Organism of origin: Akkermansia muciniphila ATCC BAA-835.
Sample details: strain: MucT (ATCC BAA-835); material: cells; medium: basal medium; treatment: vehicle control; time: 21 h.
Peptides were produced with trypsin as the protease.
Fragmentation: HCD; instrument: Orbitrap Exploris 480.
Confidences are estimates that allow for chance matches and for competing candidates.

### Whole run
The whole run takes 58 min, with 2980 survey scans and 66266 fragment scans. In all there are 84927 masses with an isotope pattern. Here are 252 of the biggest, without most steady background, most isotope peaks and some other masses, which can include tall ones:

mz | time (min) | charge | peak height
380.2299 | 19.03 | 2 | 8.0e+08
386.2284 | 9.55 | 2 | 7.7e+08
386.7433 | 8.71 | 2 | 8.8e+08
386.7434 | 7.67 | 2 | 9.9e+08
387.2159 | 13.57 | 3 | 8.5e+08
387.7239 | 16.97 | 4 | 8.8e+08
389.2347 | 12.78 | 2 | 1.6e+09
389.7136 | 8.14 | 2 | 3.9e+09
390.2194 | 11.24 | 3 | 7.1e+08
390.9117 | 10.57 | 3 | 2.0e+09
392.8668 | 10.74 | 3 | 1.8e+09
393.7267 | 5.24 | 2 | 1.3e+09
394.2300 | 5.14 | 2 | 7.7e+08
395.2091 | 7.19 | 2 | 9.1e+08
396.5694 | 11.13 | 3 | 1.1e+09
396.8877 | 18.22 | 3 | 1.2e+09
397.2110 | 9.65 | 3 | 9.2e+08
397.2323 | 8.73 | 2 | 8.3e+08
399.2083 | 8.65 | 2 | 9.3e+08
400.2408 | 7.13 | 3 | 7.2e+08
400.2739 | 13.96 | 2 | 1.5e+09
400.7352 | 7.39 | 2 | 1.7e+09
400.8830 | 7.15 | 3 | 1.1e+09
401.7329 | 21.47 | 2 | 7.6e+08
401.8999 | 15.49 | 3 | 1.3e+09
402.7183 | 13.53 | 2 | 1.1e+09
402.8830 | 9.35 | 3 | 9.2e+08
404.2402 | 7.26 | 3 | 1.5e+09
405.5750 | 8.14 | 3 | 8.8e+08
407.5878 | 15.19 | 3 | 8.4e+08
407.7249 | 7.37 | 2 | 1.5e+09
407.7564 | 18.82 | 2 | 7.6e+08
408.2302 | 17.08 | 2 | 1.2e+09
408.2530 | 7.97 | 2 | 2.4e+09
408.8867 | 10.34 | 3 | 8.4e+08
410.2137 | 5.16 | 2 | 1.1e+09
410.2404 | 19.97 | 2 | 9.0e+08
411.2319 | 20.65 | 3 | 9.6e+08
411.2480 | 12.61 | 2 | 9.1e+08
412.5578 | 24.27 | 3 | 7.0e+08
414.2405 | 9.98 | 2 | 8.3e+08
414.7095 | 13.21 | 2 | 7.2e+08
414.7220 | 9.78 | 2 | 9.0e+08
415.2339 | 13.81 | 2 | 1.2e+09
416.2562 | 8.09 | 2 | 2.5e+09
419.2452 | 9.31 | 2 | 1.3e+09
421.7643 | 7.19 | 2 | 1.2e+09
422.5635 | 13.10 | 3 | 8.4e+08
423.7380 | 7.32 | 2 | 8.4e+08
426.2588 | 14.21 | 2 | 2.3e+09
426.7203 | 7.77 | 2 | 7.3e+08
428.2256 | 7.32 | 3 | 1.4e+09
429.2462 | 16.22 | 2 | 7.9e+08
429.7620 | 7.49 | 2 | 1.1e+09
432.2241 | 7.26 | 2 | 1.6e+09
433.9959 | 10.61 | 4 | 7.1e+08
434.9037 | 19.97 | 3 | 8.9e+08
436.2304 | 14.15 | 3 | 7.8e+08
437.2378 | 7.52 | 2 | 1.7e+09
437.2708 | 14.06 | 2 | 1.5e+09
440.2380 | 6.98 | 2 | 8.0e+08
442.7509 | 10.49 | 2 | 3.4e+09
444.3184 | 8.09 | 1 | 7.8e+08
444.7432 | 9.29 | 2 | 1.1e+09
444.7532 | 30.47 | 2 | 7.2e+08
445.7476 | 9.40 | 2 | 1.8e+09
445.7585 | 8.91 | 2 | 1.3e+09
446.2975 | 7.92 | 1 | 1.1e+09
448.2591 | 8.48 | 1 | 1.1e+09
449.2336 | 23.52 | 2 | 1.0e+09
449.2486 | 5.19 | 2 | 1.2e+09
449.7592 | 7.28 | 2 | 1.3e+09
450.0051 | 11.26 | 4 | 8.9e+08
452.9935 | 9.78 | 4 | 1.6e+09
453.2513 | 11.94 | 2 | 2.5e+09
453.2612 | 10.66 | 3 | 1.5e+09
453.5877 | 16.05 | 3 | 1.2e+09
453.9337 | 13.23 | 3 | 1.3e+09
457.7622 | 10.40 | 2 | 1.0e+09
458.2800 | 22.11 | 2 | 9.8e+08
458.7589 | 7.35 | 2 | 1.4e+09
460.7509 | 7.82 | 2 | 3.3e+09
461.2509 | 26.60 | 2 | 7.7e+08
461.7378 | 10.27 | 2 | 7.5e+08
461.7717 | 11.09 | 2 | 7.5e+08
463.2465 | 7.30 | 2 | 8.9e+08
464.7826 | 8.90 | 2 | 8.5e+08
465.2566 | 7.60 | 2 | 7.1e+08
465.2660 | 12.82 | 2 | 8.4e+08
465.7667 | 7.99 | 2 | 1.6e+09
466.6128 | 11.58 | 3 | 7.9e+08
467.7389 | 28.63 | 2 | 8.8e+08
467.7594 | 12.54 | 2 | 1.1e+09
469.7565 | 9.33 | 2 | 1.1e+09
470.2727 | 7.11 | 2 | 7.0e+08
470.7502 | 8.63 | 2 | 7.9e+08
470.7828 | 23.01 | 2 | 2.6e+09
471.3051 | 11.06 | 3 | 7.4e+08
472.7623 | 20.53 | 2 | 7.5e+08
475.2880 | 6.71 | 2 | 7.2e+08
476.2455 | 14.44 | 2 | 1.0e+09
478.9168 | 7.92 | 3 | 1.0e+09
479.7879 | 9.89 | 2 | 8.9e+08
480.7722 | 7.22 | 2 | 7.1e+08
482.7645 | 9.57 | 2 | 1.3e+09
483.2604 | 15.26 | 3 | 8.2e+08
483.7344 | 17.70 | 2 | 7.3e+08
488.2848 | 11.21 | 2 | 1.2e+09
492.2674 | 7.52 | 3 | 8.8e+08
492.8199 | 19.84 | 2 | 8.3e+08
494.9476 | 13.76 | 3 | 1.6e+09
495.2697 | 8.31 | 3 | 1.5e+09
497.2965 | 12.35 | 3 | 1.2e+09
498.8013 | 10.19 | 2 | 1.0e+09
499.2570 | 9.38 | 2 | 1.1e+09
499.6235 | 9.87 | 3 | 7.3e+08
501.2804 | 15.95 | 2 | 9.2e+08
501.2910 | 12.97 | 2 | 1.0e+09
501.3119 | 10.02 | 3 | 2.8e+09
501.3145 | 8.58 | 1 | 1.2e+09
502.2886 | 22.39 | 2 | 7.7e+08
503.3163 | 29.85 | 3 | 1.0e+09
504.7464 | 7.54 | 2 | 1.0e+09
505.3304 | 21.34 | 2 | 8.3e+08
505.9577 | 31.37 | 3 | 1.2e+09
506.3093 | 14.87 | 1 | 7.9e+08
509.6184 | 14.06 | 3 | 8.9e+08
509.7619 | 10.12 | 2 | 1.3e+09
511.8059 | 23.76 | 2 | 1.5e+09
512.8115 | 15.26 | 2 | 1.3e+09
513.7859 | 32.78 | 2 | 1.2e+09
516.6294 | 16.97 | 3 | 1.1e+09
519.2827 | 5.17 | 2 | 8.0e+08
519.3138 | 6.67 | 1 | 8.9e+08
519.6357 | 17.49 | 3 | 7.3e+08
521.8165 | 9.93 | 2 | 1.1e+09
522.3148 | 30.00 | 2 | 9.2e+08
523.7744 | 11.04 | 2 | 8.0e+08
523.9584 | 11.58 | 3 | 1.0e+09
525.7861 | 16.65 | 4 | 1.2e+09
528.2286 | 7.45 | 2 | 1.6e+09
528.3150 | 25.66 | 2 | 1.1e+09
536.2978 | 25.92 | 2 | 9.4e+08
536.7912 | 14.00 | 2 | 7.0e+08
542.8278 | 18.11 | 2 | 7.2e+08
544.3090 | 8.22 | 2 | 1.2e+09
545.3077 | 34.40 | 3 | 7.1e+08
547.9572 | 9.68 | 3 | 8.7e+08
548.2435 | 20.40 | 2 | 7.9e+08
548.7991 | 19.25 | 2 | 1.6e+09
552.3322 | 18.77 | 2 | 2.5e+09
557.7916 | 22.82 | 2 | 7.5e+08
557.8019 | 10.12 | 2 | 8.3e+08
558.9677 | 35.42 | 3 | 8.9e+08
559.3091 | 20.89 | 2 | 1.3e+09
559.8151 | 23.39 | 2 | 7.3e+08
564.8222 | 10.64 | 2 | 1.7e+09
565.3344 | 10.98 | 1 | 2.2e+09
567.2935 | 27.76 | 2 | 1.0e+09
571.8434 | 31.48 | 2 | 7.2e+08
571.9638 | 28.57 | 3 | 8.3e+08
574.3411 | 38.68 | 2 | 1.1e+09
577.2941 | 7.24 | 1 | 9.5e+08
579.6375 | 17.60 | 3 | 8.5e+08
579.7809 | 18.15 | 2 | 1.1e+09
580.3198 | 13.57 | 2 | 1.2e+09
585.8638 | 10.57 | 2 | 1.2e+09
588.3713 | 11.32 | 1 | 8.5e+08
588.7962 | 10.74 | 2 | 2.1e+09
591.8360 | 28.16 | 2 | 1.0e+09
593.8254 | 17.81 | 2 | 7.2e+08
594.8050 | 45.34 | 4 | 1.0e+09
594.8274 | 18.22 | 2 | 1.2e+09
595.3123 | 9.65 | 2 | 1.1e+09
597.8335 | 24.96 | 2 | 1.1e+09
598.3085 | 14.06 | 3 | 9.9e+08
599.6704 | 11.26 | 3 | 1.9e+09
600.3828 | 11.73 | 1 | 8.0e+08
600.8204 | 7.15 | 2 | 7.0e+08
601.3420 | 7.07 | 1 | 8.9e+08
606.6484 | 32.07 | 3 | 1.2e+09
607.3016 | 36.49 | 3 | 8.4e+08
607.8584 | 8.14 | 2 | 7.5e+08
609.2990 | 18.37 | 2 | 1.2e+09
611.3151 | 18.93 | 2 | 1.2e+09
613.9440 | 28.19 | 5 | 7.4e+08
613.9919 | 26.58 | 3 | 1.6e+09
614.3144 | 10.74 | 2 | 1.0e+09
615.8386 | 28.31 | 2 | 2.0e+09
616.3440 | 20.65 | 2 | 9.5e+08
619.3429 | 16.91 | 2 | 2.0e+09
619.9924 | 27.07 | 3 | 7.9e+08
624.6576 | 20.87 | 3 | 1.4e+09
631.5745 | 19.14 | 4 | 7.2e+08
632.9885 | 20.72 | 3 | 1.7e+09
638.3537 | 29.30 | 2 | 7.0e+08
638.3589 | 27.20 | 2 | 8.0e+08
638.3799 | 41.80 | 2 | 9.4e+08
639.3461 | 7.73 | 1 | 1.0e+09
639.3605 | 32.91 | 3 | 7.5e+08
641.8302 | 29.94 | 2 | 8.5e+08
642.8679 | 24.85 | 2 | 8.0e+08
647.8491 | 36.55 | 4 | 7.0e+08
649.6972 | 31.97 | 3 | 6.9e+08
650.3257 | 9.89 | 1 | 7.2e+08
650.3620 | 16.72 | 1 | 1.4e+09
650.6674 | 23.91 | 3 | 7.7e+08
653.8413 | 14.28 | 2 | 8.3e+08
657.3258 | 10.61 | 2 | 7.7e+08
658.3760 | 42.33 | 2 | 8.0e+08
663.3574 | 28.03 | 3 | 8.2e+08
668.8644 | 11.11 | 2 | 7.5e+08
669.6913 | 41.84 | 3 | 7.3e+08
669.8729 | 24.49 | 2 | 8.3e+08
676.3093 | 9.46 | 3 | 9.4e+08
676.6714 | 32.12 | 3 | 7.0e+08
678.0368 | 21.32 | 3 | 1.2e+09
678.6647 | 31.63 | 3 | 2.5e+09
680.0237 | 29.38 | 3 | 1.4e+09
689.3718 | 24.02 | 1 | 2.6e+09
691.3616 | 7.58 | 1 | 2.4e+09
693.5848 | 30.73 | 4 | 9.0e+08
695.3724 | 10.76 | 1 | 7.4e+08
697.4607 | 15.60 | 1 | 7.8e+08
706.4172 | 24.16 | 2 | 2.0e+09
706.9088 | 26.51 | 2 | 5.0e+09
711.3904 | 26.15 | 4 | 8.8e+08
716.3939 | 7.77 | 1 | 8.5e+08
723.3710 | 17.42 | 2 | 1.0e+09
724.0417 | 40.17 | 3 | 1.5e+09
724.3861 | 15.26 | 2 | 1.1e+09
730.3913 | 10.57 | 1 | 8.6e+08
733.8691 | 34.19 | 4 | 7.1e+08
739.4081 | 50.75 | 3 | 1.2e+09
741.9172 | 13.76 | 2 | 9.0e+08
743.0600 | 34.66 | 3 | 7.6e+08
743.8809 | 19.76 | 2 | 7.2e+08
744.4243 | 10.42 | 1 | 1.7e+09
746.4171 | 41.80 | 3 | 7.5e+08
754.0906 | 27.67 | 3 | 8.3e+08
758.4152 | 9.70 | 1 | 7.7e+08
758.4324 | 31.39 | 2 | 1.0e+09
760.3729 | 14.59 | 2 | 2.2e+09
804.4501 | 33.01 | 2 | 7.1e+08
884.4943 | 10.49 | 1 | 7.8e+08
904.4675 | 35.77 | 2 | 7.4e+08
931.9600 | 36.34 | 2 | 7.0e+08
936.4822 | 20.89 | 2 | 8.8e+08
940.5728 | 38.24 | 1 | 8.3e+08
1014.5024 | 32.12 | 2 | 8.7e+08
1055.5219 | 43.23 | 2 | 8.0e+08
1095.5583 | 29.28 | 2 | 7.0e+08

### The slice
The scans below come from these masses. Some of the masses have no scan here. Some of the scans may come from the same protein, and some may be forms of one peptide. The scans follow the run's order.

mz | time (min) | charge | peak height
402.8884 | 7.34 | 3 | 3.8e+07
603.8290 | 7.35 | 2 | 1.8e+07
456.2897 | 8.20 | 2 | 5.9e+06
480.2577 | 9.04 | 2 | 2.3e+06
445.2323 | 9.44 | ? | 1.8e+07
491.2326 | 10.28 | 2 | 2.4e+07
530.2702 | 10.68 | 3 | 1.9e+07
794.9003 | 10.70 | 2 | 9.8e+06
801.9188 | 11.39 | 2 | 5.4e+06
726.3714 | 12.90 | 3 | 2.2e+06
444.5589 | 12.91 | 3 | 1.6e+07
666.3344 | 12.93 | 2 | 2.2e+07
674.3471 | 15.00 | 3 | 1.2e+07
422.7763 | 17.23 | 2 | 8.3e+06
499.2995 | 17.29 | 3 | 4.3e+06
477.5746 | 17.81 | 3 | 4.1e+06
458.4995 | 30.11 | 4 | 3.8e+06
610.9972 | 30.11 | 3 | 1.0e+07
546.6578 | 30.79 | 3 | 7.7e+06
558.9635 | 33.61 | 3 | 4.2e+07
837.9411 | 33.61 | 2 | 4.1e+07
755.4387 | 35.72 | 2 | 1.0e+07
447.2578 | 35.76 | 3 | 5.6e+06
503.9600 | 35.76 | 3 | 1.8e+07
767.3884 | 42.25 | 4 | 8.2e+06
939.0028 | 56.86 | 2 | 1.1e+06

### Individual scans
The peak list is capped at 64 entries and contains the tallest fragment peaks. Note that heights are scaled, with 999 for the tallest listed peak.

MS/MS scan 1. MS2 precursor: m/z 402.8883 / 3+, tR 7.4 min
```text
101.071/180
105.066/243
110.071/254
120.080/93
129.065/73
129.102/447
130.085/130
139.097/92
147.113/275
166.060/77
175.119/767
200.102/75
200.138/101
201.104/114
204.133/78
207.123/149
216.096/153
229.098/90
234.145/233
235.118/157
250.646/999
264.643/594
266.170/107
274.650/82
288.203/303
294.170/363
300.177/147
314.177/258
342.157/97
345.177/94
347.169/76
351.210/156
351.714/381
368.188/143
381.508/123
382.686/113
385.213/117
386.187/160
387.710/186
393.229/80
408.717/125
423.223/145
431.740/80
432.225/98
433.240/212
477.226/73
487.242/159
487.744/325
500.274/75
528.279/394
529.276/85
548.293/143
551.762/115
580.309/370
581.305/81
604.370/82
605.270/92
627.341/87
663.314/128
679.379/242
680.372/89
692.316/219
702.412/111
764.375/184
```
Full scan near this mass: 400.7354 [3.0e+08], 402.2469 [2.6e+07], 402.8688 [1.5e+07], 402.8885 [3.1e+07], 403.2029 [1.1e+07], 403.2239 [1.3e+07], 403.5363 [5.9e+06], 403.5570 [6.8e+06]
Match: RHPHVFAQSK - 99%
Source protein: MazG family protein (Amuc_0571, B2UPD1)
Peak annotations: {"immonium Q": 101.071, "immonium H": 110.071, "immonium F": 120.080, "y(1)-H2O": 129.102, "y(1)-NH3": 130.085, "y(1)": 147.113, "y(2)": 234.145, "b(4)++": 264.643, "a(2)": 266.170, "b(2)": 294.170, "b(5)++": 314.177, "y(3)-NH3": 345.177, "internal-FAQ": 347.169, "b(6)++": 387.710, "y(7)++": 408.717, "y(4)": 433.240, "b(4)": 528.279, "y(5)": 580.309, "b(5)": 627.341, "y(6)": 679.379}

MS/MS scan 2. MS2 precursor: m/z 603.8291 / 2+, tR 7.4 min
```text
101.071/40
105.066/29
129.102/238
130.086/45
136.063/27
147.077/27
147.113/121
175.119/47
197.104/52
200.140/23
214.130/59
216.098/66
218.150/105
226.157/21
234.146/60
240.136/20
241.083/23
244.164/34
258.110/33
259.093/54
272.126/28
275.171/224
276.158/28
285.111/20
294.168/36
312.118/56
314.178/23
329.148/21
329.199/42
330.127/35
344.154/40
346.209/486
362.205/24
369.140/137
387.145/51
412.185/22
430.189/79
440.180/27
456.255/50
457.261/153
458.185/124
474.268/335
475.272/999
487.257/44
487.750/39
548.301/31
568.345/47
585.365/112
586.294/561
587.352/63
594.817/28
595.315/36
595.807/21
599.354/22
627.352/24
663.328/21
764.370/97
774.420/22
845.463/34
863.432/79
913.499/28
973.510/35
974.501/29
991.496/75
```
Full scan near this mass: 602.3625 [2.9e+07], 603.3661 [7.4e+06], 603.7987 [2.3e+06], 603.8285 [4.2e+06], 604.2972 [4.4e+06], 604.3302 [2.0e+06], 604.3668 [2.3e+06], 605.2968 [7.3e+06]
Same neutral mass as scan 1, at another charge and at about the same time. The peaks in common include scan 1's b(2), b(5), b(5)++, y(1) and y(2).
Match: RHPHVFAQSK - 90%
Source protein: MazG family protein (Amuc_0571, B2UPD1)
Peak annotations: {"immonium Q": 101.071, "y(1)-H2O": 129.102, "y(1)-NH3": 130.086, "y(1)": 147.113, "y(2)": 234.146, "b(2)-H2O": 276.158, "b(2)": 294.168, "b(5)++": 314.178, "y(3)": 362.205, "b(8)++": 487.257, "precursor-H2O++": 594.817, "precursor-NH3++": 595.315, "a(5)": 599.354, "b(5)": 627.352, "b(6)": 774.420, "b(7)": 845.463, "y(8)": 913.499, "b(8)": 973.510}

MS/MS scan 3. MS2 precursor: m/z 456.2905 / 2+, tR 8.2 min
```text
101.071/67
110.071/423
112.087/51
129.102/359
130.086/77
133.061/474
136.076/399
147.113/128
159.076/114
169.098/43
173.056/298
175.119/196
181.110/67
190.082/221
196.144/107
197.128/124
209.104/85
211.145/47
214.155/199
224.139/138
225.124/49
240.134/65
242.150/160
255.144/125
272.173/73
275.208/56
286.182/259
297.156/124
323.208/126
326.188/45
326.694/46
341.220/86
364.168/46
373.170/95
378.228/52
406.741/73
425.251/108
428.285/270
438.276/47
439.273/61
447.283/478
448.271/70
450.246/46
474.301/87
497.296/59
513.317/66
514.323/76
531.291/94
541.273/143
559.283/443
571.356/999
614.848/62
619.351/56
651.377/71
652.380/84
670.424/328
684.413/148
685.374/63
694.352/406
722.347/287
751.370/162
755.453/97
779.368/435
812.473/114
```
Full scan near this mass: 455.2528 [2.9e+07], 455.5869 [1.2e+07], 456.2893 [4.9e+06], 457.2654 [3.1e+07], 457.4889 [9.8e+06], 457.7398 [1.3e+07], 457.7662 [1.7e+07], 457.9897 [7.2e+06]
Match: QLVPAQKK - 99%
Source protein: 4Fe-4S ferredoxin iron-sulfur binding domain protein (Amuc_0962, B2UQQ9)
Peak annotations: {"a(1)": 101.071, "y(1)-H2O": 129.102, "y(1)-NH3": 130.086, "y(1)": 147.113, "a(2)": 214.155, "b(2)-H2O": 224.139, "b(2)-NH3": 225.124, "b(2)": 242.150, "y(2)": 275.208, "y(5)++": 286.182, "internal-PAQ": 297.156, "b(3)-H2O": 323.208, "b(3)": 341.220, "internal-PAQK": 425.251, "b(4)": 438.276, "precursor-H2O++": 447.283, "y(4)": 474.301, "y(5)": 571.356, "b(6)-H2O": 619.351, "y(6)": 670.424}

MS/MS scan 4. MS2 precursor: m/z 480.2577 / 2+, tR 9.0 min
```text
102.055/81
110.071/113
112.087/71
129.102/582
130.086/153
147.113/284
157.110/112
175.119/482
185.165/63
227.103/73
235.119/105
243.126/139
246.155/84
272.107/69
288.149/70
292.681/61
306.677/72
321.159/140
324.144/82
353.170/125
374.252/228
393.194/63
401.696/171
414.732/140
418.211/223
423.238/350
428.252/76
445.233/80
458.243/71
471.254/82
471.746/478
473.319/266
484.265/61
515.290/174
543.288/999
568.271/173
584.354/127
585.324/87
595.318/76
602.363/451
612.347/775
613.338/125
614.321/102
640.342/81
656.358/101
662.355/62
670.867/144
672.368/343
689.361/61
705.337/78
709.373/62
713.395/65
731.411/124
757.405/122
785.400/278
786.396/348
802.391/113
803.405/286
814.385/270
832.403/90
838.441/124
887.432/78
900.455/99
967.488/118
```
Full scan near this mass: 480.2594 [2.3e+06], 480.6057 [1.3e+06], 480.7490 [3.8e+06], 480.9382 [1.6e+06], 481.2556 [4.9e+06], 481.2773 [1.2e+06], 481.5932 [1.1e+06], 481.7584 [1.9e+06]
Match: RMPVTAER - 99%
Source protein: 4Fe-4S ferredoxin iron-sulfur binding domain protein (Amuc_0962, B2UQQ9)
Peak annotations: {"immonium E": 102.055, "immonium R-NH3": 112.087, "y(1)-H2O": 157.110, "y(1)": 175.119, "b(2)": 288.149, "y(4)-H2O": 458.243, "precursor-H2O++": 471.254, "precursor-NH3++": 471.746, "b(4)": 484.265, "b(5)": 585.324, "b(6)": 656.358, "y(6)": 672.368, "a(7)": 757.405, "b(7)": 785.400, "y(7)": 803.405}

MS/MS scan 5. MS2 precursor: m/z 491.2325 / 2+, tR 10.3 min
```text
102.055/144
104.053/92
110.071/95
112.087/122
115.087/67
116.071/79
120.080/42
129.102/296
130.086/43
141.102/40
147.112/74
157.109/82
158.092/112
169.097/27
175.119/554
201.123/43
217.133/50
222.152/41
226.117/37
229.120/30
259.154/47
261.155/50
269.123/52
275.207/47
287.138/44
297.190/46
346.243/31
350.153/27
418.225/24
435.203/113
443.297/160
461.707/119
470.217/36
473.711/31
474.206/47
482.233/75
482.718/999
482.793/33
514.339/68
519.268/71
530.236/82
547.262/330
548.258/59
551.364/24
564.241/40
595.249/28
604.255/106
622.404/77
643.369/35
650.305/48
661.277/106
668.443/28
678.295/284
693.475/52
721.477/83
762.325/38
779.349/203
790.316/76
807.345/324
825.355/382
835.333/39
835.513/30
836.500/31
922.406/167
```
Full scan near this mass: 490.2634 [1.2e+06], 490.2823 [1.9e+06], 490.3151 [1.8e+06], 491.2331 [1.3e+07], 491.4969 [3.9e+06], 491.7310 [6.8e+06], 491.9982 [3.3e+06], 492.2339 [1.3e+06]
Match: RFNEMER - 99%
Source protein: MazG family protein (Amuc_0571, B2UPD1)
Peak annotations: {"immonium E": 102.055, "immonium M": 104.053, "immonium R-NH3": 112.087, "immonium F": 120.080, "y(1)-H2O": 157.109, "y(1)-NH3": 158.092, "y(1)": 175.119, "y(2)-NH3": 287.138, "b(3)": 418.225, "y(3)": 435.203, "precursor-NH3++": 482.718, "a(4)": 519.268, "b(4)-NH3": 530.236, "b(4)": 547.262, "y(4)": 564.241, "a(5)": 650.305, "b(5)-NH3": 661.277, "b(5)": 678.295, "a(6)": 779.349, "b(6)-NH3": 790.316, "b(6)": 807.345, "y(6)": 825.355}

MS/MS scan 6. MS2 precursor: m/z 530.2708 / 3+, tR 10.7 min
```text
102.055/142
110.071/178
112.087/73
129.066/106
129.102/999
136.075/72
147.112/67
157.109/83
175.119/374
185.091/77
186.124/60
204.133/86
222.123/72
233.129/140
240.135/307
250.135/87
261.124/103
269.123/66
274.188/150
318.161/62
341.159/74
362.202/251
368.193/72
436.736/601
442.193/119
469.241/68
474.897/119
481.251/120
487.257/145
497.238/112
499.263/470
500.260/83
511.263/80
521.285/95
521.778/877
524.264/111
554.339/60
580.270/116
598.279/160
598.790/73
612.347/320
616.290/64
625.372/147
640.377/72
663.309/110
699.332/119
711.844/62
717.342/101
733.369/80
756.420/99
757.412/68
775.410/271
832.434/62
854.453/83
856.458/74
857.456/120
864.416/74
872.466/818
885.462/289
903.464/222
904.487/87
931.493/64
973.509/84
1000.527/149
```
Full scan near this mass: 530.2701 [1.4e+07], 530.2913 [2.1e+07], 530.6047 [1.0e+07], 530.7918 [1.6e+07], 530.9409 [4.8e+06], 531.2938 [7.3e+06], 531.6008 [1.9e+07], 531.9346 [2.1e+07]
Match: EKGAETTPYLHGTGK - 99%
Source protein: MazG family protein (Amuc_0571, B2UPD1)
Peak annotations: {"a(1)": 102.055, "immonium H": 110.071, "internal-GA": 129.066, "y(1)-H2O": 129.102, "immonium Y": 136.075, "y(1)": 147.112, "b(4)-NH3++": 185.091, "y(2)-H2O": 186.124, "y(2)": 204.133, "internal-PY-CO": 233.129, "b(2)-H2O": 240.135, "y(5)++": 250.135, "internal-PY": 261.124, "y(4)": 362.202, "b(4)-H2O": 368.193, "y(8)++": 436.736, "y(5)-H2O": 481.251, "y(9)++": 487.257, "b(5)-H2O": 497.238, "y(5)": 499.263, "internal-PYLH": 511.263, "precursor-H2O+++": 524.264, "b(6)-H2O": 598.279, "y(6)": 612.347, "b(6)": 616.290, "b(7)-H2O": 699.332, "b(7)": 717.342, "y(7)": 775.410, "y(8)-H2O": 854.453, "y(8)": 872.466, "y(9)": 973.509}
Probable co-eluting peptide: RAVQVAMER [z=2] - y(1) 175.119, b(5) 554.339, y(6) 733.369, b(7) 756.420, y(7) 832.434, b(8) 885.462, y(8) 903.464

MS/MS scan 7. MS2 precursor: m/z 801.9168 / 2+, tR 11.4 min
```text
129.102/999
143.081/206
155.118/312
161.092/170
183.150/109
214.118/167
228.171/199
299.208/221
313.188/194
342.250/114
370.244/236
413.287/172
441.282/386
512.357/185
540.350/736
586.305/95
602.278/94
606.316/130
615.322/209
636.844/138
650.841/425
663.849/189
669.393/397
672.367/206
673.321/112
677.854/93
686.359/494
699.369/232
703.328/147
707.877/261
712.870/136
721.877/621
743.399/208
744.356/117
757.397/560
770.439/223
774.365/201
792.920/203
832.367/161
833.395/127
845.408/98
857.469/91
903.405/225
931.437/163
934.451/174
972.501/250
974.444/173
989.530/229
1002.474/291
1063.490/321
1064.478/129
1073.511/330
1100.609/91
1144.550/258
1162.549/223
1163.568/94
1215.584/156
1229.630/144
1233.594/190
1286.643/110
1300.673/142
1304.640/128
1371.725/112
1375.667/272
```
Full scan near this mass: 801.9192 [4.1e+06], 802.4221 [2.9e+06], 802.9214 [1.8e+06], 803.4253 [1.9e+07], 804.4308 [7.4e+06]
Match: no reliable match

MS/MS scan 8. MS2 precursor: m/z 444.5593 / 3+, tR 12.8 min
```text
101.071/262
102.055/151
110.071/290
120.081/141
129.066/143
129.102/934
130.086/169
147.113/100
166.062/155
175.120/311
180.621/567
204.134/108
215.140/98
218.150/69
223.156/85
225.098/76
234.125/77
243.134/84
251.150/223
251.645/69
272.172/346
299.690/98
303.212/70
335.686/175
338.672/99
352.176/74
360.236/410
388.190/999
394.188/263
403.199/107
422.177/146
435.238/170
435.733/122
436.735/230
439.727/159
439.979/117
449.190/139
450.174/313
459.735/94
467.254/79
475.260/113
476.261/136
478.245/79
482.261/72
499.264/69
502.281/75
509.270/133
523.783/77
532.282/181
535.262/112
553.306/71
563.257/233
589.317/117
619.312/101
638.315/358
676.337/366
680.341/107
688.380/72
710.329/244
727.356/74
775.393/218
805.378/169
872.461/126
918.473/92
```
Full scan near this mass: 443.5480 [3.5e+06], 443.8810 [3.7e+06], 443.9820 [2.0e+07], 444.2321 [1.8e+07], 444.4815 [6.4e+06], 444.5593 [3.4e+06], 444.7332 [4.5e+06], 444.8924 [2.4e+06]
Against scan 6, the neutral mass is about 257.13 Da lighter. The peaks in common include that scan's y(1), y(2), y(5), y(8) and y(8)++.
Match: GAETTPYLHGTGK - 90%
Source protein: MazG family protein (Amuc_0571, B2UPD1)
Peak annotations: {"a(2)": 101.071, "immonium E": 102.055, "immonium H": 110.071, "b(2)": 129.066, "y(1)-H2O": 129.102, "y(1)-NH3": 130.086, "y(1)": 147.113, "y(2)": 204.134, "y(8)++": 436.735, "y(5)": 499.264, "y(8)": 872.461}
Probable co-eluting peptide: QSNHLFKLEGSGDGKR [z=4] - y(1) 175.120, y(2) 303.212, y(3) 360.236, y(4) 475.260, y(5) 532.282, y(6) 619.312, y(7) 676.337, b(6) 727.356, y(8) 805.378

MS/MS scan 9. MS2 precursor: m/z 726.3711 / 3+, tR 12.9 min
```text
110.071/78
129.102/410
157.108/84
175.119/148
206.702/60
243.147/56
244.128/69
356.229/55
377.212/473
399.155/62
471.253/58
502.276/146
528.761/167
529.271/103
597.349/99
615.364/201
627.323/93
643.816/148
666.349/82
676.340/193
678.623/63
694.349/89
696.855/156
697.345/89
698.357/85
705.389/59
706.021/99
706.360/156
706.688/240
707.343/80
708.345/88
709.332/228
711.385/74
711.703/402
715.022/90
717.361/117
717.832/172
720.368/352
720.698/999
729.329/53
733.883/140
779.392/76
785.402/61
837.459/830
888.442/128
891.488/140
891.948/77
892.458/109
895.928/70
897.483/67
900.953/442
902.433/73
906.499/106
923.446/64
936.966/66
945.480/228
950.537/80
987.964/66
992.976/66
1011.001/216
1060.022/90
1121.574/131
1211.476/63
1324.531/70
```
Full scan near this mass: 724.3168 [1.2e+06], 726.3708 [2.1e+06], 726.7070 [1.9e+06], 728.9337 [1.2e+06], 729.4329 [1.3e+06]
Match: RMPVTAERDTEGITKDTTR - 99%
Source protein: 4Fe-4S ferredoxin iron-sulfur binding domain protein (Amuc_0962, B2UQQ9)
Peak annotations: {"y(1)-H2O": 157.108, "y(1)": 175.119, "internal-KD": 244.128, "y(3)": 377.212, "b(8)++": 471.253, "b(9)++": 528.761, "b(11)++": 643.816, "y(12)++": 696.855, "precursor-H2O+++": 720.368, "precursor-NH3+++": 720.698, "b(14)++": 779.392, "b(7)": 785.402, "y(16)-NH3++": 888.442, "y(8)": 891.488, "b(16)-H2O++": 891.948, "b(16)-H2O++ isotope": 892.458, "b(16)++": 900.953, "y(17)-NH3++": 936.966, "y(17)++": 945.480, "b(18)-H2O++": 992.976, "y(18)++": 1011.001, "y(10)": 1121.574}

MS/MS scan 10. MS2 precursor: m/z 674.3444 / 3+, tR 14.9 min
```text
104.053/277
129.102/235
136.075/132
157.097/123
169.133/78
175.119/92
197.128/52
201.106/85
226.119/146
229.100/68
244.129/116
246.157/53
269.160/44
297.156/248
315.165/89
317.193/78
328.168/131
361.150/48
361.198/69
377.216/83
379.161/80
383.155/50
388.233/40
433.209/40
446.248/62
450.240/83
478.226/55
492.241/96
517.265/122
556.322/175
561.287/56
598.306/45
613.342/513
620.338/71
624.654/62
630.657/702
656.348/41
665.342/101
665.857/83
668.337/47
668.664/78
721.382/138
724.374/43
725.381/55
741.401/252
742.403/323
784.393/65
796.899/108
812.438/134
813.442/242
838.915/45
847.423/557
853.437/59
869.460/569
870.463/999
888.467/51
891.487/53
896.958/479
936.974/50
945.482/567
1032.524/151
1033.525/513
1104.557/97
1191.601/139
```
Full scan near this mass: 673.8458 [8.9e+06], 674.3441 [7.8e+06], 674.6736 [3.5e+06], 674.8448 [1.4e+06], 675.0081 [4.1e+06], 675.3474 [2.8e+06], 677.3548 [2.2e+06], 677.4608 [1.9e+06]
Relative to scan 9, the neutral mass is about 156.08 Da lighter. Shared peaks include that scan's y(1), y(3), y(8) and y(17)++.
Match: MPVTAERDTEGITKDTTR - 90%
Source protein: 4Fe-4S ferredoxin iron-sulfur binding domain protein (Amuc_0962, B2UQQ9)
Peak annotations: {"immonium M": 104.053, "y(1)": 175.119, "a(2)": 201.106, "b(2)": 229.100, "b(3)": 328.168, "y(6)++": 361.198, "y(3)": 377.216, "y(8)++": 446.248, "y(4)": 492.241, "y(10)++": 561.287, "y(16)+++": 598.306, "y(5)": 620.338, "y(17)+++": 630.657, "precursor-H2O+++": 668.337, "precursor-NH3+++": 668.664, "y(6)": 721.382, "y(14)++": 796.899, "y(15)-NH3++": 838.915, "y(15)++": 847.423, "y(8)": 891.487, "y(16)++": 896.958, "y(17)-NH3++": 936.974, "y(17)++": 945.482, "y(10)-NH3": 1104.557}
Probable co-eluting peptide: GVSAYGAQGPAAAAR [z=2] - b(2) 157.097, b(3) 244.129, y(2) 246.157, b(4) 315.165, y(3) 317.193, y(4) 388.233, y(6) 556.322, y(7) 613.342, y(8) 741.401, y(9) 812.438, y(10) 869.460, y(11) 1032.524

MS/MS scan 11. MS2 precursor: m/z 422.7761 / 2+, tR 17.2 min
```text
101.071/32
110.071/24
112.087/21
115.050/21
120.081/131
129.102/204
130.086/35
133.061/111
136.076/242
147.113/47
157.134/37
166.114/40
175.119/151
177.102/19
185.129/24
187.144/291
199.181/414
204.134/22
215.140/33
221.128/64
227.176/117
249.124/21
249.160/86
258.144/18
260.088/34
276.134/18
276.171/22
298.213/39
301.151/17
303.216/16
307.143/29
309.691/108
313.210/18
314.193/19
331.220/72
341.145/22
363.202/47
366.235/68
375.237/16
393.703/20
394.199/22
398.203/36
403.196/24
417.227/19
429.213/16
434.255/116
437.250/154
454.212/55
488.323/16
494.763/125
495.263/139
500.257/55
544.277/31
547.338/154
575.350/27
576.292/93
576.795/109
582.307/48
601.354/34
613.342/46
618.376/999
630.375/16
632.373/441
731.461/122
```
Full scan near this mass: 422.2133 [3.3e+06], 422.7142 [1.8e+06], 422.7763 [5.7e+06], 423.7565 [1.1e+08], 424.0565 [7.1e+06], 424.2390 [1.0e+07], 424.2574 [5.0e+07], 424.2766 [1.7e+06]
Match: LIAIMKR - 99%
Source protein: MazG family protein (Amuc_0571, B2UPD1)
Peak annotations: {"immonium R-NH3": 112.087, "internal-IA-CO": 157.134, "y(1)": 175.119, "internal-IA": 185.129, "a(2)": 199.181, "b(2)": 227.176, "b(3)": 298.213, "y(2)": 303.216, "y(5)++": 309.691, "y(6)++": 366.235, "y(3)-NH3": 417.227, "y(3)": 434.255, "y(4)": 547.338, "y(5)-NH3": 601.354, "y(5)": 618.376, "y(6)": 731.461}
Probable co-eluting peptide: TIGSIVTR [z=2] - b(2) 215.140, y(3) 375.237, y(4) 488.323, y(5) 575.350, y(6) 632.373

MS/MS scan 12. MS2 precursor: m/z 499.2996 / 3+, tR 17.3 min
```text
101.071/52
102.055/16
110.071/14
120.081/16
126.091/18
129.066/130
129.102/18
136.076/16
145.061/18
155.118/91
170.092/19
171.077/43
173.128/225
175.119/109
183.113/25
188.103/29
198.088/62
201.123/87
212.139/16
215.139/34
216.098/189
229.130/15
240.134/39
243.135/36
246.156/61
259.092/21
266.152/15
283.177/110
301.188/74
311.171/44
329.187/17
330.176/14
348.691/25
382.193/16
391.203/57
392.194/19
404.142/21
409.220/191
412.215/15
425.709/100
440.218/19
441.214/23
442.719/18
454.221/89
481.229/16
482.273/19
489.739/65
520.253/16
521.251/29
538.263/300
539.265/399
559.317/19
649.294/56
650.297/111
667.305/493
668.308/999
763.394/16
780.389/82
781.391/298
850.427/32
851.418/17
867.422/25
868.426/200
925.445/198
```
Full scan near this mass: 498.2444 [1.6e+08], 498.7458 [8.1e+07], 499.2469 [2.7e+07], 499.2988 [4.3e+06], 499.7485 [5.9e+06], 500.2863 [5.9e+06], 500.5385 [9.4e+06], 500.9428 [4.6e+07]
Match: no confident match
Several fragments fit a peptide of similar m/z: AGSLEEYAR [z=2] - b(2) 129.066, y(1) 175.119, b(3) 216.098, y(2) 246.156, y(3) 409.220, y(4) 538.263, y(5) 667.305, y(6) 780.389, y(7) 867.422

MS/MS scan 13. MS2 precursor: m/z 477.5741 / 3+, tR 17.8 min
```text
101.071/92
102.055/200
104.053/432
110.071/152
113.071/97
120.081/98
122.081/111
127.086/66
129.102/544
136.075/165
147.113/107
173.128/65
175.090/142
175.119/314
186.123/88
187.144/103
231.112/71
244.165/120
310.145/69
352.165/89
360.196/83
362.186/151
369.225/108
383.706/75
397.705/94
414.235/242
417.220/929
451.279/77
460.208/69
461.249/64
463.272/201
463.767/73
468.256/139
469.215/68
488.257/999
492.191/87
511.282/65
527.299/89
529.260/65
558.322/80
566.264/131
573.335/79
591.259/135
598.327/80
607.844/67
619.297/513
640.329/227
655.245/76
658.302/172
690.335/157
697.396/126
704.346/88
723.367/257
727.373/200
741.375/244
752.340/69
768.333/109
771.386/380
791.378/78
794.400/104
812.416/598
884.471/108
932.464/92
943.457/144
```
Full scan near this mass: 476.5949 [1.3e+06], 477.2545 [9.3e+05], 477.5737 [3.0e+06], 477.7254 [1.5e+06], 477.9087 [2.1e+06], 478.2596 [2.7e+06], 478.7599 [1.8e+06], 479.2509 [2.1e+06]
Match: KGIDPETAMAGANR - 99%
Source protein: MazG family protein (Amuc_0571, B2UPD1)
Peak annotations: {"immonium E": 102.055, "immonium M": 104.053, "y(1)": 175.119, "b(2)": 186.123, "y(3)": 360.196, "b(7)-H2O++": 362.186, "b(8)-H2O++": 397.705, "b(4)": 414.235, "y(4)": 417.220, "y(5)": 488.257, "b(5)": 511.282, "y(6)": 619.297, "b(6)": 640.329, "y(7)": 690.335, "b(7)-H2O": 723.367, "b(7)": 741.375, "y(8)": 791.378, "b(8)-H2O": 794.400, "b(8)": 812.416, "b(9)": 943.457}

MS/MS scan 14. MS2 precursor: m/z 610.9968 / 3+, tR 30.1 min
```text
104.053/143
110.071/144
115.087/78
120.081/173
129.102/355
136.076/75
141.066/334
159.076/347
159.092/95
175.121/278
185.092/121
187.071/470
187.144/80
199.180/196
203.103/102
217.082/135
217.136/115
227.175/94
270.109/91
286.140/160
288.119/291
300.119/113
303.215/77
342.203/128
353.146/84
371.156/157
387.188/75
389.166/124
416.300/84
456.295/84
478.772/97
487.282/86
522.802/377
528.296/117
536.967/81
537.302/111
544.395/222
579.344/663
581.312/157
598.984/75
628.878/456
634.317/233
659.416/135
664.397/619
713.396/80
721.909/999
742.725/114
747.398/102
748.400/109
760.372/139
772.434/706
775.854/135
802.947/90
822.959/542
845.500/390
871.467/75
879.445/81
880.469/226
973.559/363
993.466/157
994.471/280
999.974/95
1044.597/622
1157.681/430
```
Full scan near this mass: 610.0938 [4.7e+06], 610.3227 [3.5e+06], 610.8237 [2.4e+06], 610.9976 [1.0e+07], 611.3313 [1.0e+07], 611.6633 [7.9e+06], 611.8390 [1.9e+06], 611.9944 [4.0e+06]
Match: ADTTDAVLAQWDKIKR - 99%
Source protein: MazG family protein (Amuc_0571, B2UPD1)
Peak annotations: {"a(2)": 159.076, "immonium W": 159.092, "y(1)": 175.121, "internal-TT-H2O": 185.092, "b(2)": 187.071, "internal-TT": 203.103, "internal-DT": 217.082, "b(3)-H2O": 270.109, "internal-DAV": 286.140, "b(3)": 288.119, "y(2)": 303.215, "b(4)-H2O": 371.156, "internal-TDAV": 387.188, "b(4)": 389.166, "y(3)": 416.300, "y(7)-NH3++": 478.772, "y(7)++": 487.282, "y(8)++": 522.802, "y(4)": 544.395, "y(9)++": 579.344, "y(10)++": 628.878, "y(5)": 659.416, "y(11)++": 664.397, "y(12)-NH3++": 713.396, "y(12)++": 721.909, "y(13)++": 772.434, "y(14)++": 822.959, "y(6)": 845.500, "y(15)-H2O++": 871.467, "y(15)++": 880.469, "y(7)": 973.559, "y(8)": 1044.597, "y(9)": 1157.681}

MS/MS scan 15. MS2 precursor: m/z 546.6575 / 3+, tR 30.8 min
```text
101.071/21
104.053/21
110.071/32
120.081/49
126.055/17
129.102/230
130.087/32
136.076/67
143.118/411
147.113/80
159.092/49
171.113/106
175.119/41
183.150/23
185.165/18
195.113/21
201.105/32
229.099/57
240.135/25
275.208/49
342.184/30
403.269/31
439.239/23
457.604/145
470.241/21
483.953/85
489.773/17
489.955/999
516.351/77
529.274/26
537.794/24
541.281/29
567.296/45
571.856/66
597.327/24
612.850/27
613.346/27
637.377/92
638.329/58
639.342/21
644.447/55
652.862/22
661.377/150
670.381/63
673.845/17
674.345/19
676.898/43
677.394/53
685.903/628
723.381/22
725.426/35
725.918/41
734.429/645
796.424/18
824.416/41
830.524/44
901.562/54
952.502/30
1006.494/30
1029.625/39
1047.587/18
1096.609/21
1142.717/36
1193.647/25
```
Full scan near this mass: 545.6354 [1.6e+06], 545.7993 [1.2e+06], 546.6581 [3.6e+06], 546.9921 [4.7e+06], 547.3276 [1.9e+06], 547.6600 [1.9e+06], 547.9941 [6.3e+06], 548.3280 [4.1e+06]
Match: GLPPMLQAWKLQKK - 99%
Source protein: MazG family protein (Amuc_0571, B2UPD1)
Peak annotations: {"immonium Q": 101.071, "immonium M": 104.053, "y(1)-H2O": 129.102, "y(1)-NH3": 130.087, "a(2)": 143.118, "y(1)": 147.113, "immonium W": 159.092, "b(2)": 171.113, "internal-PP": 195.113, "internal-PM-CO": 201.105, "internal-PM": 229.099, "y(2)": 275.208, "internal-PML": 342.184, "y(3)": 403.269, "internal-LPPM": 439.239, "y(11)+++": 457.604, "internal-PMLQ": 470.241, "y(12)+++": 489.955, "y(4)": 516.351, "internal-PMLQA": 541.281, "internal-PPMLQ": 567.296, "y(9)++": 571.856, "y(10)++": 637.377, "internal-PPMLQA": 638.329, "y(5)": 644.447, "y(11)-NH3++": 677.394, "y(11)++": 685.903, "y(12)-NH3++": 725.918, "y(12)++": 734.429, "y(6)": 830.524, "y(7)": 901.562, "y(8)": 1029.625}

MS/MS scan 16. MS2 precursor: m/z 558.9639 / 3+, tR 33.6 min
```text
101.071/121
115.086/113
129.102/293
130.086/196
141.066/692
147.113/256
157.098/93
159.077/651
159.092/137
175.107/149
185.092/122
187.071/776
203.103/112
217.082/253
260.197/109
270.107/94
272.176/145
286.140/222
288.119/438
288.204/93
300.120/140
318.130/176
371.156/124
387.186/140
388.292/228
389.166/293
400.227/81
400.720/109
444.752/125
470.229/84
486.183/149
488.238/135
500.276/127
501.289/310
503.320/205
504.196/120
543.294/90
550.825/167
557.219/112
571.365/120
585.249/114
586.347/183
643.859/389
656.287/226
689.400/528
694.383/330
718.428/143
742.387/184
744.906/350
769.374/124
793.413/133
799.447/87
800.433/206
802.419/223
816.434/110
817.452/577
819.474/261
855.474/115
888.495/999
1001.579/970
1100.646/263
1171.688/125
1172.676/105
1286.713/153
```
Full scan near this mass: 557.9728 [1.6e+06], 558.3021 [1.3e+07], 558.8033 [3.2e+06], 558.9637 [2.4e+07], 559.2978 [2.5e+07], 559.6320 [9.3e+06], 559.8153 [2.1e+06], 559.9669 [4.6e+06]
Compared with scan 14, this peptide measures about 156.10 Da lighter. Recurring here: that scan's b(2), b(3) and b(4). Moved by the same mass: scan 14's y(2) to 147.113 (y(1) here), y(3) to 260.197 (y(2) here), y(4) to 388.292 (y(3) here), y(5) to 503.320 (y(4) here), y(6) to 689.400 (y(5) here).
Match: ADTTDAVLAQWDKIK - 99%
Source protein: MazG family protein (Amuc_0571, B2UPD1)
Peak annotations: {"immonium Q": 101.071, "y(1)-H2O": 129.102, "y(1)-NH3": 130.086, "y(1)": 147.113, "a(2)": 159.077, "immonium W": 159.092, "internal-TT-CO": 175.107, "internal-TT-H2O": 185.092, "b(2)": 187.071, "internal-TT": 203.103, "internal-DT": 217.082, "y(2)": 260.197, "b(3)-H2O": 270.107, "internal-DAV": 286.140, "b(3)": 288.119, "internal-DTT-H2O": 300.120, "internal-DTT": 318.130, "b(4)-H2O": 371.156, "internal-TDAV": 387.186, "y(3)": 388.292, "b(4)": 389.166, "y(6)-H2O++": 400.227, "y(6)-NH3++": 400.720, "y(7)++": 444.752, "b(5)-H2O": 486.183, "y(8)++": 501.289, "y(4)": 503.320, "b(5)": 504.196, "internal-WDKI": 543.294, "y(9)++": 550.825, "b(6)-H2O": 557.219, "y(10)++": 586.347, "y(11)++": 643.859, "b(7)-H2O": 656.287, "y(5)": 689.400, "y(12)++": 694.383, "y(13)++": 744.906, "b(8)-H2O": 769.374, "y(14)-H2O++": 793.413, "y(6)-H2O": 799.447, "y(6)-NH3": 800.433, "y(14)++": 802.419, "y(6)": 817.452, "y(7)": 888.495, "y(8)": 1001.579, "y(9)": 1100.646, "y(10)": 1171.688, "y(11)": 1286.713}

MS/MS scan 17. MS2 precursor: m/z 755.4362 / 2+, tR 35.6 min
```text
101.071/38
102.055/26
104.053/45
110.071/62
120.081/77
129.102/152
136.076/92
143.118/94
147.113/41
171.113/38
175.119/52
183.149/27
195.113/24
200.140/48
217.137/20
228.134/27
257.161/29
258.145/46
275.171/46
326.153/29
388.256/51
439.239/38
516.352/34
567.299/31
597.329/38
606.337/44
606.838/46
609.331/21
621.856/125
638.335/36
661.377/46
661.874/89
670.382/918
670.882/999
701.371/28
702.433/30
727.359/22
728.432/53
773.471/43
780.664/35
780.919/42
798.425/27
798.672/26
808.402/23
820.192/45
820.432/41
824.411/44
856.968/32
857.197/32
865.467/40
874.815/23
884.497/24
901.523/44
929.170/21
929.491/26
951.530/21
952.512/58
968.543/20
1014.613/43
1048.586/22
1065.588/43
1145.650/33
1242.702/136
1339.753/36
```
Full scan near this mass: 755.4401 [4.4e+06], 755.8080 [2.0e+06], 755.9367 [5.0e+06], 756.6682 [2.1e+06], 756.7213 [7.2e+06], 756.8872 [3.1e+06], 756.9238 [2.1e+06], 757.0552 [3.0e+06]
Compared with scan 15, the neutral mass is about 128.09 Da lighter. Shared peaks include that scan's b(2) and y(1). Shifted by that mass: scan 15's y(3) to 275.171 (y(2) here), y(4) to 388.256 (y(3) here), y(5) to 516.352 (y(4) here), y(6) to 702.433 (y(5) here), y(7) to 773.471 (y(6) here).
Match: GLPPMLQAWKLQK - 99%
Source protein: MazG family protein (Amuc_0571, B2UPD1)
Peak annotations: {"immonium Q": 101.071, "immonium M": 104.053, "y(1)-H2O": 129.102, "a(2)": 143.118, "y(1)": 147.113, "b(2)": 171.113, "internal-PP": 195.113, "y(2)-H2O": 257.161, "y(2)-NH3": 258.145, "y(2)": 275.171, "internal-PPM": 326.153, "y(3)": 388.256, "internal-LPPM": 439.239, "y(4)": 516.352, "internal-PPMLQ": 567.299, "y(10)++": 621.856, "internal-PPMLQA": 638.335, "y(11)-NH3++": 661.874, "y(11)++": 670.382, "y(11)++ isotope": 670.882, "y(5)": 702.433, "internal-PMLQAW": 727.359, "y(6)": 773.471, "y(7)-NH3": 884.497, "y(7)": 901.523, "y(8)": 1014.613, "y(9)": 1145.650, "y(10)": 1242.702, "y(11)": 1339.753}

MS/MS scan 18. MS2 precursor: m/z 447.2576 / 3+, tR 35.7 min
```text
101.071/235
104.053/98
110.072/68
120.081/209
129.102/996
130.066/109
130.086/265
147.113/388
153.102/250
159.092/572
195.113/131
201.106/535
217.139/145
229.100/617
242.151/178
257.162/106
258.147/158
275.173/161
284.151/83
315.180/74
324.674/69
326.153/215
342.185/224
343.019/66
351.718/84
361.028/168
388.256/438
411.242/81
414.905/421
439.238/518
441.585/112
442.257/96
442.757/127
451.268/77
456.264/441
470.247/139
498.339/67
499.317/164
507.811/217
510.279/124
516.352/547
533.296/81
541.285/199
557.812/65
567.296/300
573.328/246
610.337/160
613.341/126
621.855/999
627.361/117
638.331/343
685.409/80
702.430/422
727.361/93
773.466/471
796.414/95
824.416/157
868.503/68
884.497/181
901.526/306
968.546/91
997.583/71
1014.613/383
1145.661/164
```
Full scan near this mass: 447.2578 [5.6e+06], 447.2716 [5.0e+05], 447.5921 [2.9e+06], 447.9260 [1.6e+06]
Against scan 17, the neutral mass is about 170.11 Da lighter. Recurring here: scan 17's y(3), y(4), y(5), y(6), y(7), y(8), y(9) and y(10)++.
Match: PPMLQAWKLQK - 99%
Source protein: MazG family protein (Amuc_0571, B2UPD1)
Peak annotations: {"immonium Q": 101.071, "immonium M": 104.053, "y(1)-H2O": 129.102, "y(1)-NH3": 130.086, "y(1)": 147.113, "immonium W": 159.092, "b(2)": 195.113, "internal-PM-CO": 201.106, "internal-PM": 229.100, "internal-LQ": 242.151, "y(2)-H2O": 257.162, "y(2)-NH3": 258.147, "y(2)": 275.173, "internal-WK": 315.180, "b(3)": 326.153, "internal-PML": 342.185, "y(5)++": 351.718, "y(3)": 388.256, "a(4)": 411.242, "y(10)+++": 414.905, "b(4)": 439.238, "precursor-NH3+++": 441.585, "y(7)-NH3++": 442.757, "y(7)++": 451.268, "y(4)-H2O": 498.339, "y(8)++": 507.811, "y(4)": 516.352, "b(9)++": 533.296, "b(5)": 567.296, "y(9)++": 573.328, "a(6)": 610.337, "y(10)-NH3++": 613.341, "y(10)++": 621.855, "b(6)": 638.331, "y(5)-NH3": 685.409, "y(5)": 702.430, "internal-PMLQAW": 727.361, "y(6)": 773.466, "a(7)": 796.414, "b(7)": 824.416, "y(7)-NH3": 884.497, "y(7)": 901.526, "y(8)-NH3": 997.583, "y(8)": 1014.613, "y(9)": 1145.661}

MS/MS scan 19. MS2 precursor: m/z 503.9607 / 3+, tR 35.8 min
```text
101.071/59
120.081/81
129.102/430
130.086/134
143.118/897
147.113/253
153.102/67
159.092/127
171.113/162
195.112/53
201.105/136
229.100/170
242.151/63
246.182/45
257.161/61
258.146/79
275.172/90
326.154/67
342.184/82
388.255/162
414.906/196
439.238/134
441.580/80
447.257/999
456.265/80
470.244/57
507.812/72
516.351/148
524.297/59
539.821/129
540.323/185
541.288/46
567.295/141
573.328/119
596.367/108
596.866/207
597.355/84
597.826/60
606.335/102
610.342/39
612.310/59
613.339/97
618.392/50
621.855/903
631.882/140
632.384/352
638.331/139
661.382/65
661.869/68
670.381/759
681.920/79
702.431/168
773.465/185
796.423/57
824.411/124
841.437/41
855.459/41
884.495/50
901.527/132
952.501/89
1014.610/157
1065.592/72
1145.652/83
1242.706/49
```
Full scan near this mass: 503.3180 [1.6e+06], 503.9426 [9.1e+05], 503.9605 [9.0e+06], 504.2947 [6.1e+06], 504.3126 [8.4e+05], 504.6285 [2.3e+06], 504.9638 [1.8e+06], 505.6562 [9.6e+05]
Same neutral mass as scan 17, in a different charge state and at about the same time. The peaks in common include scan 17's y(5), y(6), y(7), y(8), y(9), y(10), y(10)++ and y(11)++.
Match: GLPPMLQAWKLQK - 99%
Source protein: MazG family protein (Amuc_0571, B2UPD1)
Peak annotations: {"immonium Q": 101.071, "y(1)-H2O": 129.102, "y(1)-NH3": 130.086, "a(2)": 143.118, "y(1)": 147.113, "b(2)-H2O": 153.102, "immonium W": 159.092, "b(2)": 171.113, "internal-PP": 195.112, "internal-PM-CO": 201.105, "internal-PM": 229.100, "internal-LQ": 242.151, "y(2)-H2O": 257.161, "y(2)-NH3": 258.146, "y(2)": 275.172, "internal-PPM": 326.154, "internal-PML": 342.184, "y(3)": 388.255, "y(10)+++": 414.906, "internal-LPPM": 439.238, "y(11)+++": 447.257, "internal-PMLQ": 470.244, "y(8)++": 507.812, "y(4)": 516.351, "internal-PPMLQ": 567.295, "y(9)++": 573.328, "y(10)-NH3++": 613.339, "y(10)++": 621.855, "internal-PPMLQA": 638.331, "y(11)-NH3++": 661.869, "y(11)++": 670.381, "y(5)": 702.431, "y(6)": 773.465, "y(7)-NH3": 884.495, "y(7)": 901.527, "y(8)": 1014.610, "y(9)": 1145.652, "y(10)": 1242.706}

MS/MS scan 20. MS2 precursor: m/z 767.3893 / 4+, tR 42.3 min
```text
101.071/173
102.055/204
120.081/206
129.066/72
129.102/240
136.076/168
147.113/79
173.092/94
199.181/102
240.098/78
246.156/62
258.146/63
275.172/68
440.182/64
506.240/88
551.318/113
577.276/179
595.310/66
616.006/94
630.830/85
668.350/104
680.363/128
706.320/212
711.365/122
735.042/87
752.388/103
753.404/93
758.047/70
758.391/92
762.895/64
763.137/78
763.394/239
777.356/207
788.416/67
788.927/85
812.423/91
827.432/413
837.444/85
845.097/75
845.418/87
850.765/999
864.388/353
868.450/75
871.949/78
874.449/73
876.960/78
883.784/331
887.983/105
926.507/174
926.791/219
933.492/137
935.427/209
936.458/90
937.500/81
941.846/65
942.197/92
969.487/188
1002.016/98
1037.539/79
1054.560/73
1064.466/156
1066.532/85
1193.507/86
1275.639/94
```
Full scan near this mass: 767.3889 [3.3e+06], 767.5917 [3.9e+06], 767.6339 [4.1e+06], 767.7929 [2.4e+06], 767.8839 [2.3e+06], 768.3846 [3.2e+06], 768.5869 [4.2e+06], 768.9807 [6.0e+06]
Match: RFNEMERLLAKDGLSLEEASAEAMEAR - 90%
Source protein: MazG family protein (Amuc_0571, B2UPD1)
Peak annotations: {"immonium E": 102.055, "immonium F": 120.081, "y(2)": 246.156, "internal-GLS": 258.146, "y(4)": 506.240, "y(5)": 577.276, "b(9)++": 595.310, "b(10)++": 630.830, "b(17)+++": 668.350, "y(6)": 706.320, "b(18)+++": 711.365, "b(19)+++": 735.042, "b(12)++": 752.388, "y(7)": 777.356, "b(14)++": 837.444, "y(8)": 864.388, "b(15)-H2O++": 871.949, "y(9)": 935.427, "b(16)++": 937.500, "b(17)++": 1002.016, "y(10)": 1064.466, "b(18)++": 1066.532, "y(11)": 1193.507}

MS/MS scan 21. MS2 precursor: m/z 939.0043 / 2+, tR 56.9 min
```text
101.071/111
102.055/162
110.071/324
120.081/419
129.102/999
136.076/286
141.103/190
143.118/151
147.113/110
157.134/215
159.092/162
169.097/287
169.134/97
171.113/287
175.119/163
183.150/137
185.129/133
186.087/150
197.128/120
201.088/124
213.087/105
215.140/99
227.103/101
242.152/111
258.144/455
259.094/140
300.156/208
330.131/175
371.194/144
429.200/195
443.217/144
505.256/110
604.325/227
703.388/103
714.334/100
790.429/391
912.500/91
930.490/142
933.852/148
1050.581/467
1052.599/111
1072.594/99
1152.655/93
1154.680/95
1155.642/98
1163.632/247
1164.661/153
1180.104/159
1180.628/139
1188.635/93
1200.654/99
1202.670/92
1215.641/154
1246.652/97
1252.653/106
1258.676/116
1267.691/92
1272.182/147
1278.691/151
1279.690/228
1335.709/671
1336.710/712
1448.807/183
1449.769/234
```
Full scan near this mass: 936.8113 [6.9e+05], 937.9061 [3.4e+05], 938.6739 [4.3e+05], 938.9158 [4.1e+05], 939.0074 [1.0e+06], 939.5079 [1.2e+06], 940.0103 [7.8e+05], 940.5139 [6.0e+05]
Match: VAEELGDLLFSVVNLCR - 90%
Source protein: MazG family protein (Amuc_0571, B2UPD1)
Peak annotations: {"immonium E": 102.055, "immonium F": 120.081, "a(2)": 143.118, "b(2)": 171.113, "y(1)": 175.119, "b(3)": 300.156, "internal-AEE": 330.131, "b(4)": 429.200, "internal-AEEL": 443.217, "y(4)": 505.256, "y(5)": 604.325, "y(6)": 703.388, "b(7)": 714.334, "y(7)": 790.429, "precursor-NH3++": 930.490, "y(9)": 1050.581, "y(11)": 1278.691, "y(11) isotope": 1279.690, "y(12)": 1335.709, "y(12) isotope": 1336.710, "y(13)": 1448.807}

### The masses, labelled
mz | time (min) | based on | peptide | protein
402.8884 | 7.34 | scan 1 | RHPHVFAQSK | MazG family protein (B2UPD1)
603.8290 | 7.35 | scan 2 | RHPHVFAQSK | MazG family protein (B2UPD1)
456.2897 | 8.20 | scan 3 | QLVPAQKK | 4Fe-4S ferredoxin iron-sulfur binding domain protein (B2UQQ9)
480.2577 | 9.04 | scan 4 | RMPVTAER | 4Fe-4S ferredoxin iron-sulfur binding domain protein (B2UQQ9)
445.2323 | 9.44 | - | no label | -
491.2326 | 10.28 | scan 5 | RFNEMER | MazG family protein (B2UPD1)
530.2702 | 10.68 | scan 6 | EKGAETTPYLHGTGK | MazG family protein (B2UPD1)
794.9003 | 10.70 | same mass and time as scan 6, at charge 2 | EKGAETTPYLHGTGK | MazG family protein (B2UPD1)
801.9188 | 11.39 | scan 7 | no label | -
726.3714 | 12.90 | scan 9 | RMPVTAERDTEGITKDTTR | 4Fe-4S ferredoxin iron-sulfur binding domain protein (B2UQQ9)
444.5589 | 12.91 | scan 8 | GAETTPYLHGTGK | MazG family protein (B2UPD1)
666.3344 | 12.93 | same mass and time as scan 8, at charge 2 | GAETTPYLHGTGK | MazG family protein (B2UPD1)
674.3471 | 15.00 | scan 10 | MPVTAERDTEGITKDTTR | 4Fe-4S ferredoxin iron-sulfur binding domain protein (B2UQQ9)
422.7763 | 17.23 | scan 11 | LIAIMKR | MazG family protein (B2UPD1)
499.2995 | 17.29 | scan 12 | no label | -
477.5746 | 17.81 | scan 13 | KGIDPETAMAGANR | MazG family protein (B2UPD1)
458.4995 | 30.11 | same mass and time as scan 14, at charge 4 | ADTTDAVLAQWDKIKR | MazG family protein (B2UPD1)
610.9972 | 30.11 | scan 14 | ADTTDAVLAQWDKIKR | MazG family protein (B2UPD1)
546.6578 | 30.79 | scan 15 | GLPPMLQAWKLQKK | MazG family protein (B2UPD1)
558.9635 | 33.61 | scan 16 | ADTTDAVLAQWDKIK | MazG family protein (B2UPD1)
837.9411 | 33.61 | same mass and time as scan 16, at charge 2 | ADTTDAVLAQWDKIK | MazG family protein (B2UPD1)
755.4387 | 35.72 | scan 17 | GLPPMLQAWKLQK | MazG family protein (B2UPD1)
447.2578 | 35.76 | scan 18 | PPMLQAWKLQK | MazG family protein (B2UPD1)
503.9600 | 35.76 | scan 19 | GLPPMLQAWKLQK | MazG family protein (B2UPD1)
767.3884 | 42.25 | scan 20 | RFNEMERLLAKDGLSLEEASAEAMEAR | MazG family protein (B2UPD1)
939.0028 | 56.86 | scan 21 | VAEELGDLLFSVVNLCR | MazG family protein (B2UPD1)

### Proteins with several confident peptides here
- Scans 1, 2, 5, 6, 8, 11, 13, 14, 15, 16, 17, 18, 19, 20 and 21: 13 peptides of MazG family protein (Amuc_0571, B2UPD1). These scans cover residues 19-25, 106-131, 133-161, 199-215, 217-230 and 235-261 of its 269 residues.
- Scans 3, 4, 9 and 10: 4 peptides of 4Fe-4S ferredoxin iron-sulfur binding domain protein (Amuc_0962, B2UQQ9). These scans cover residues 305-312 and 439-457 of its 588 residues.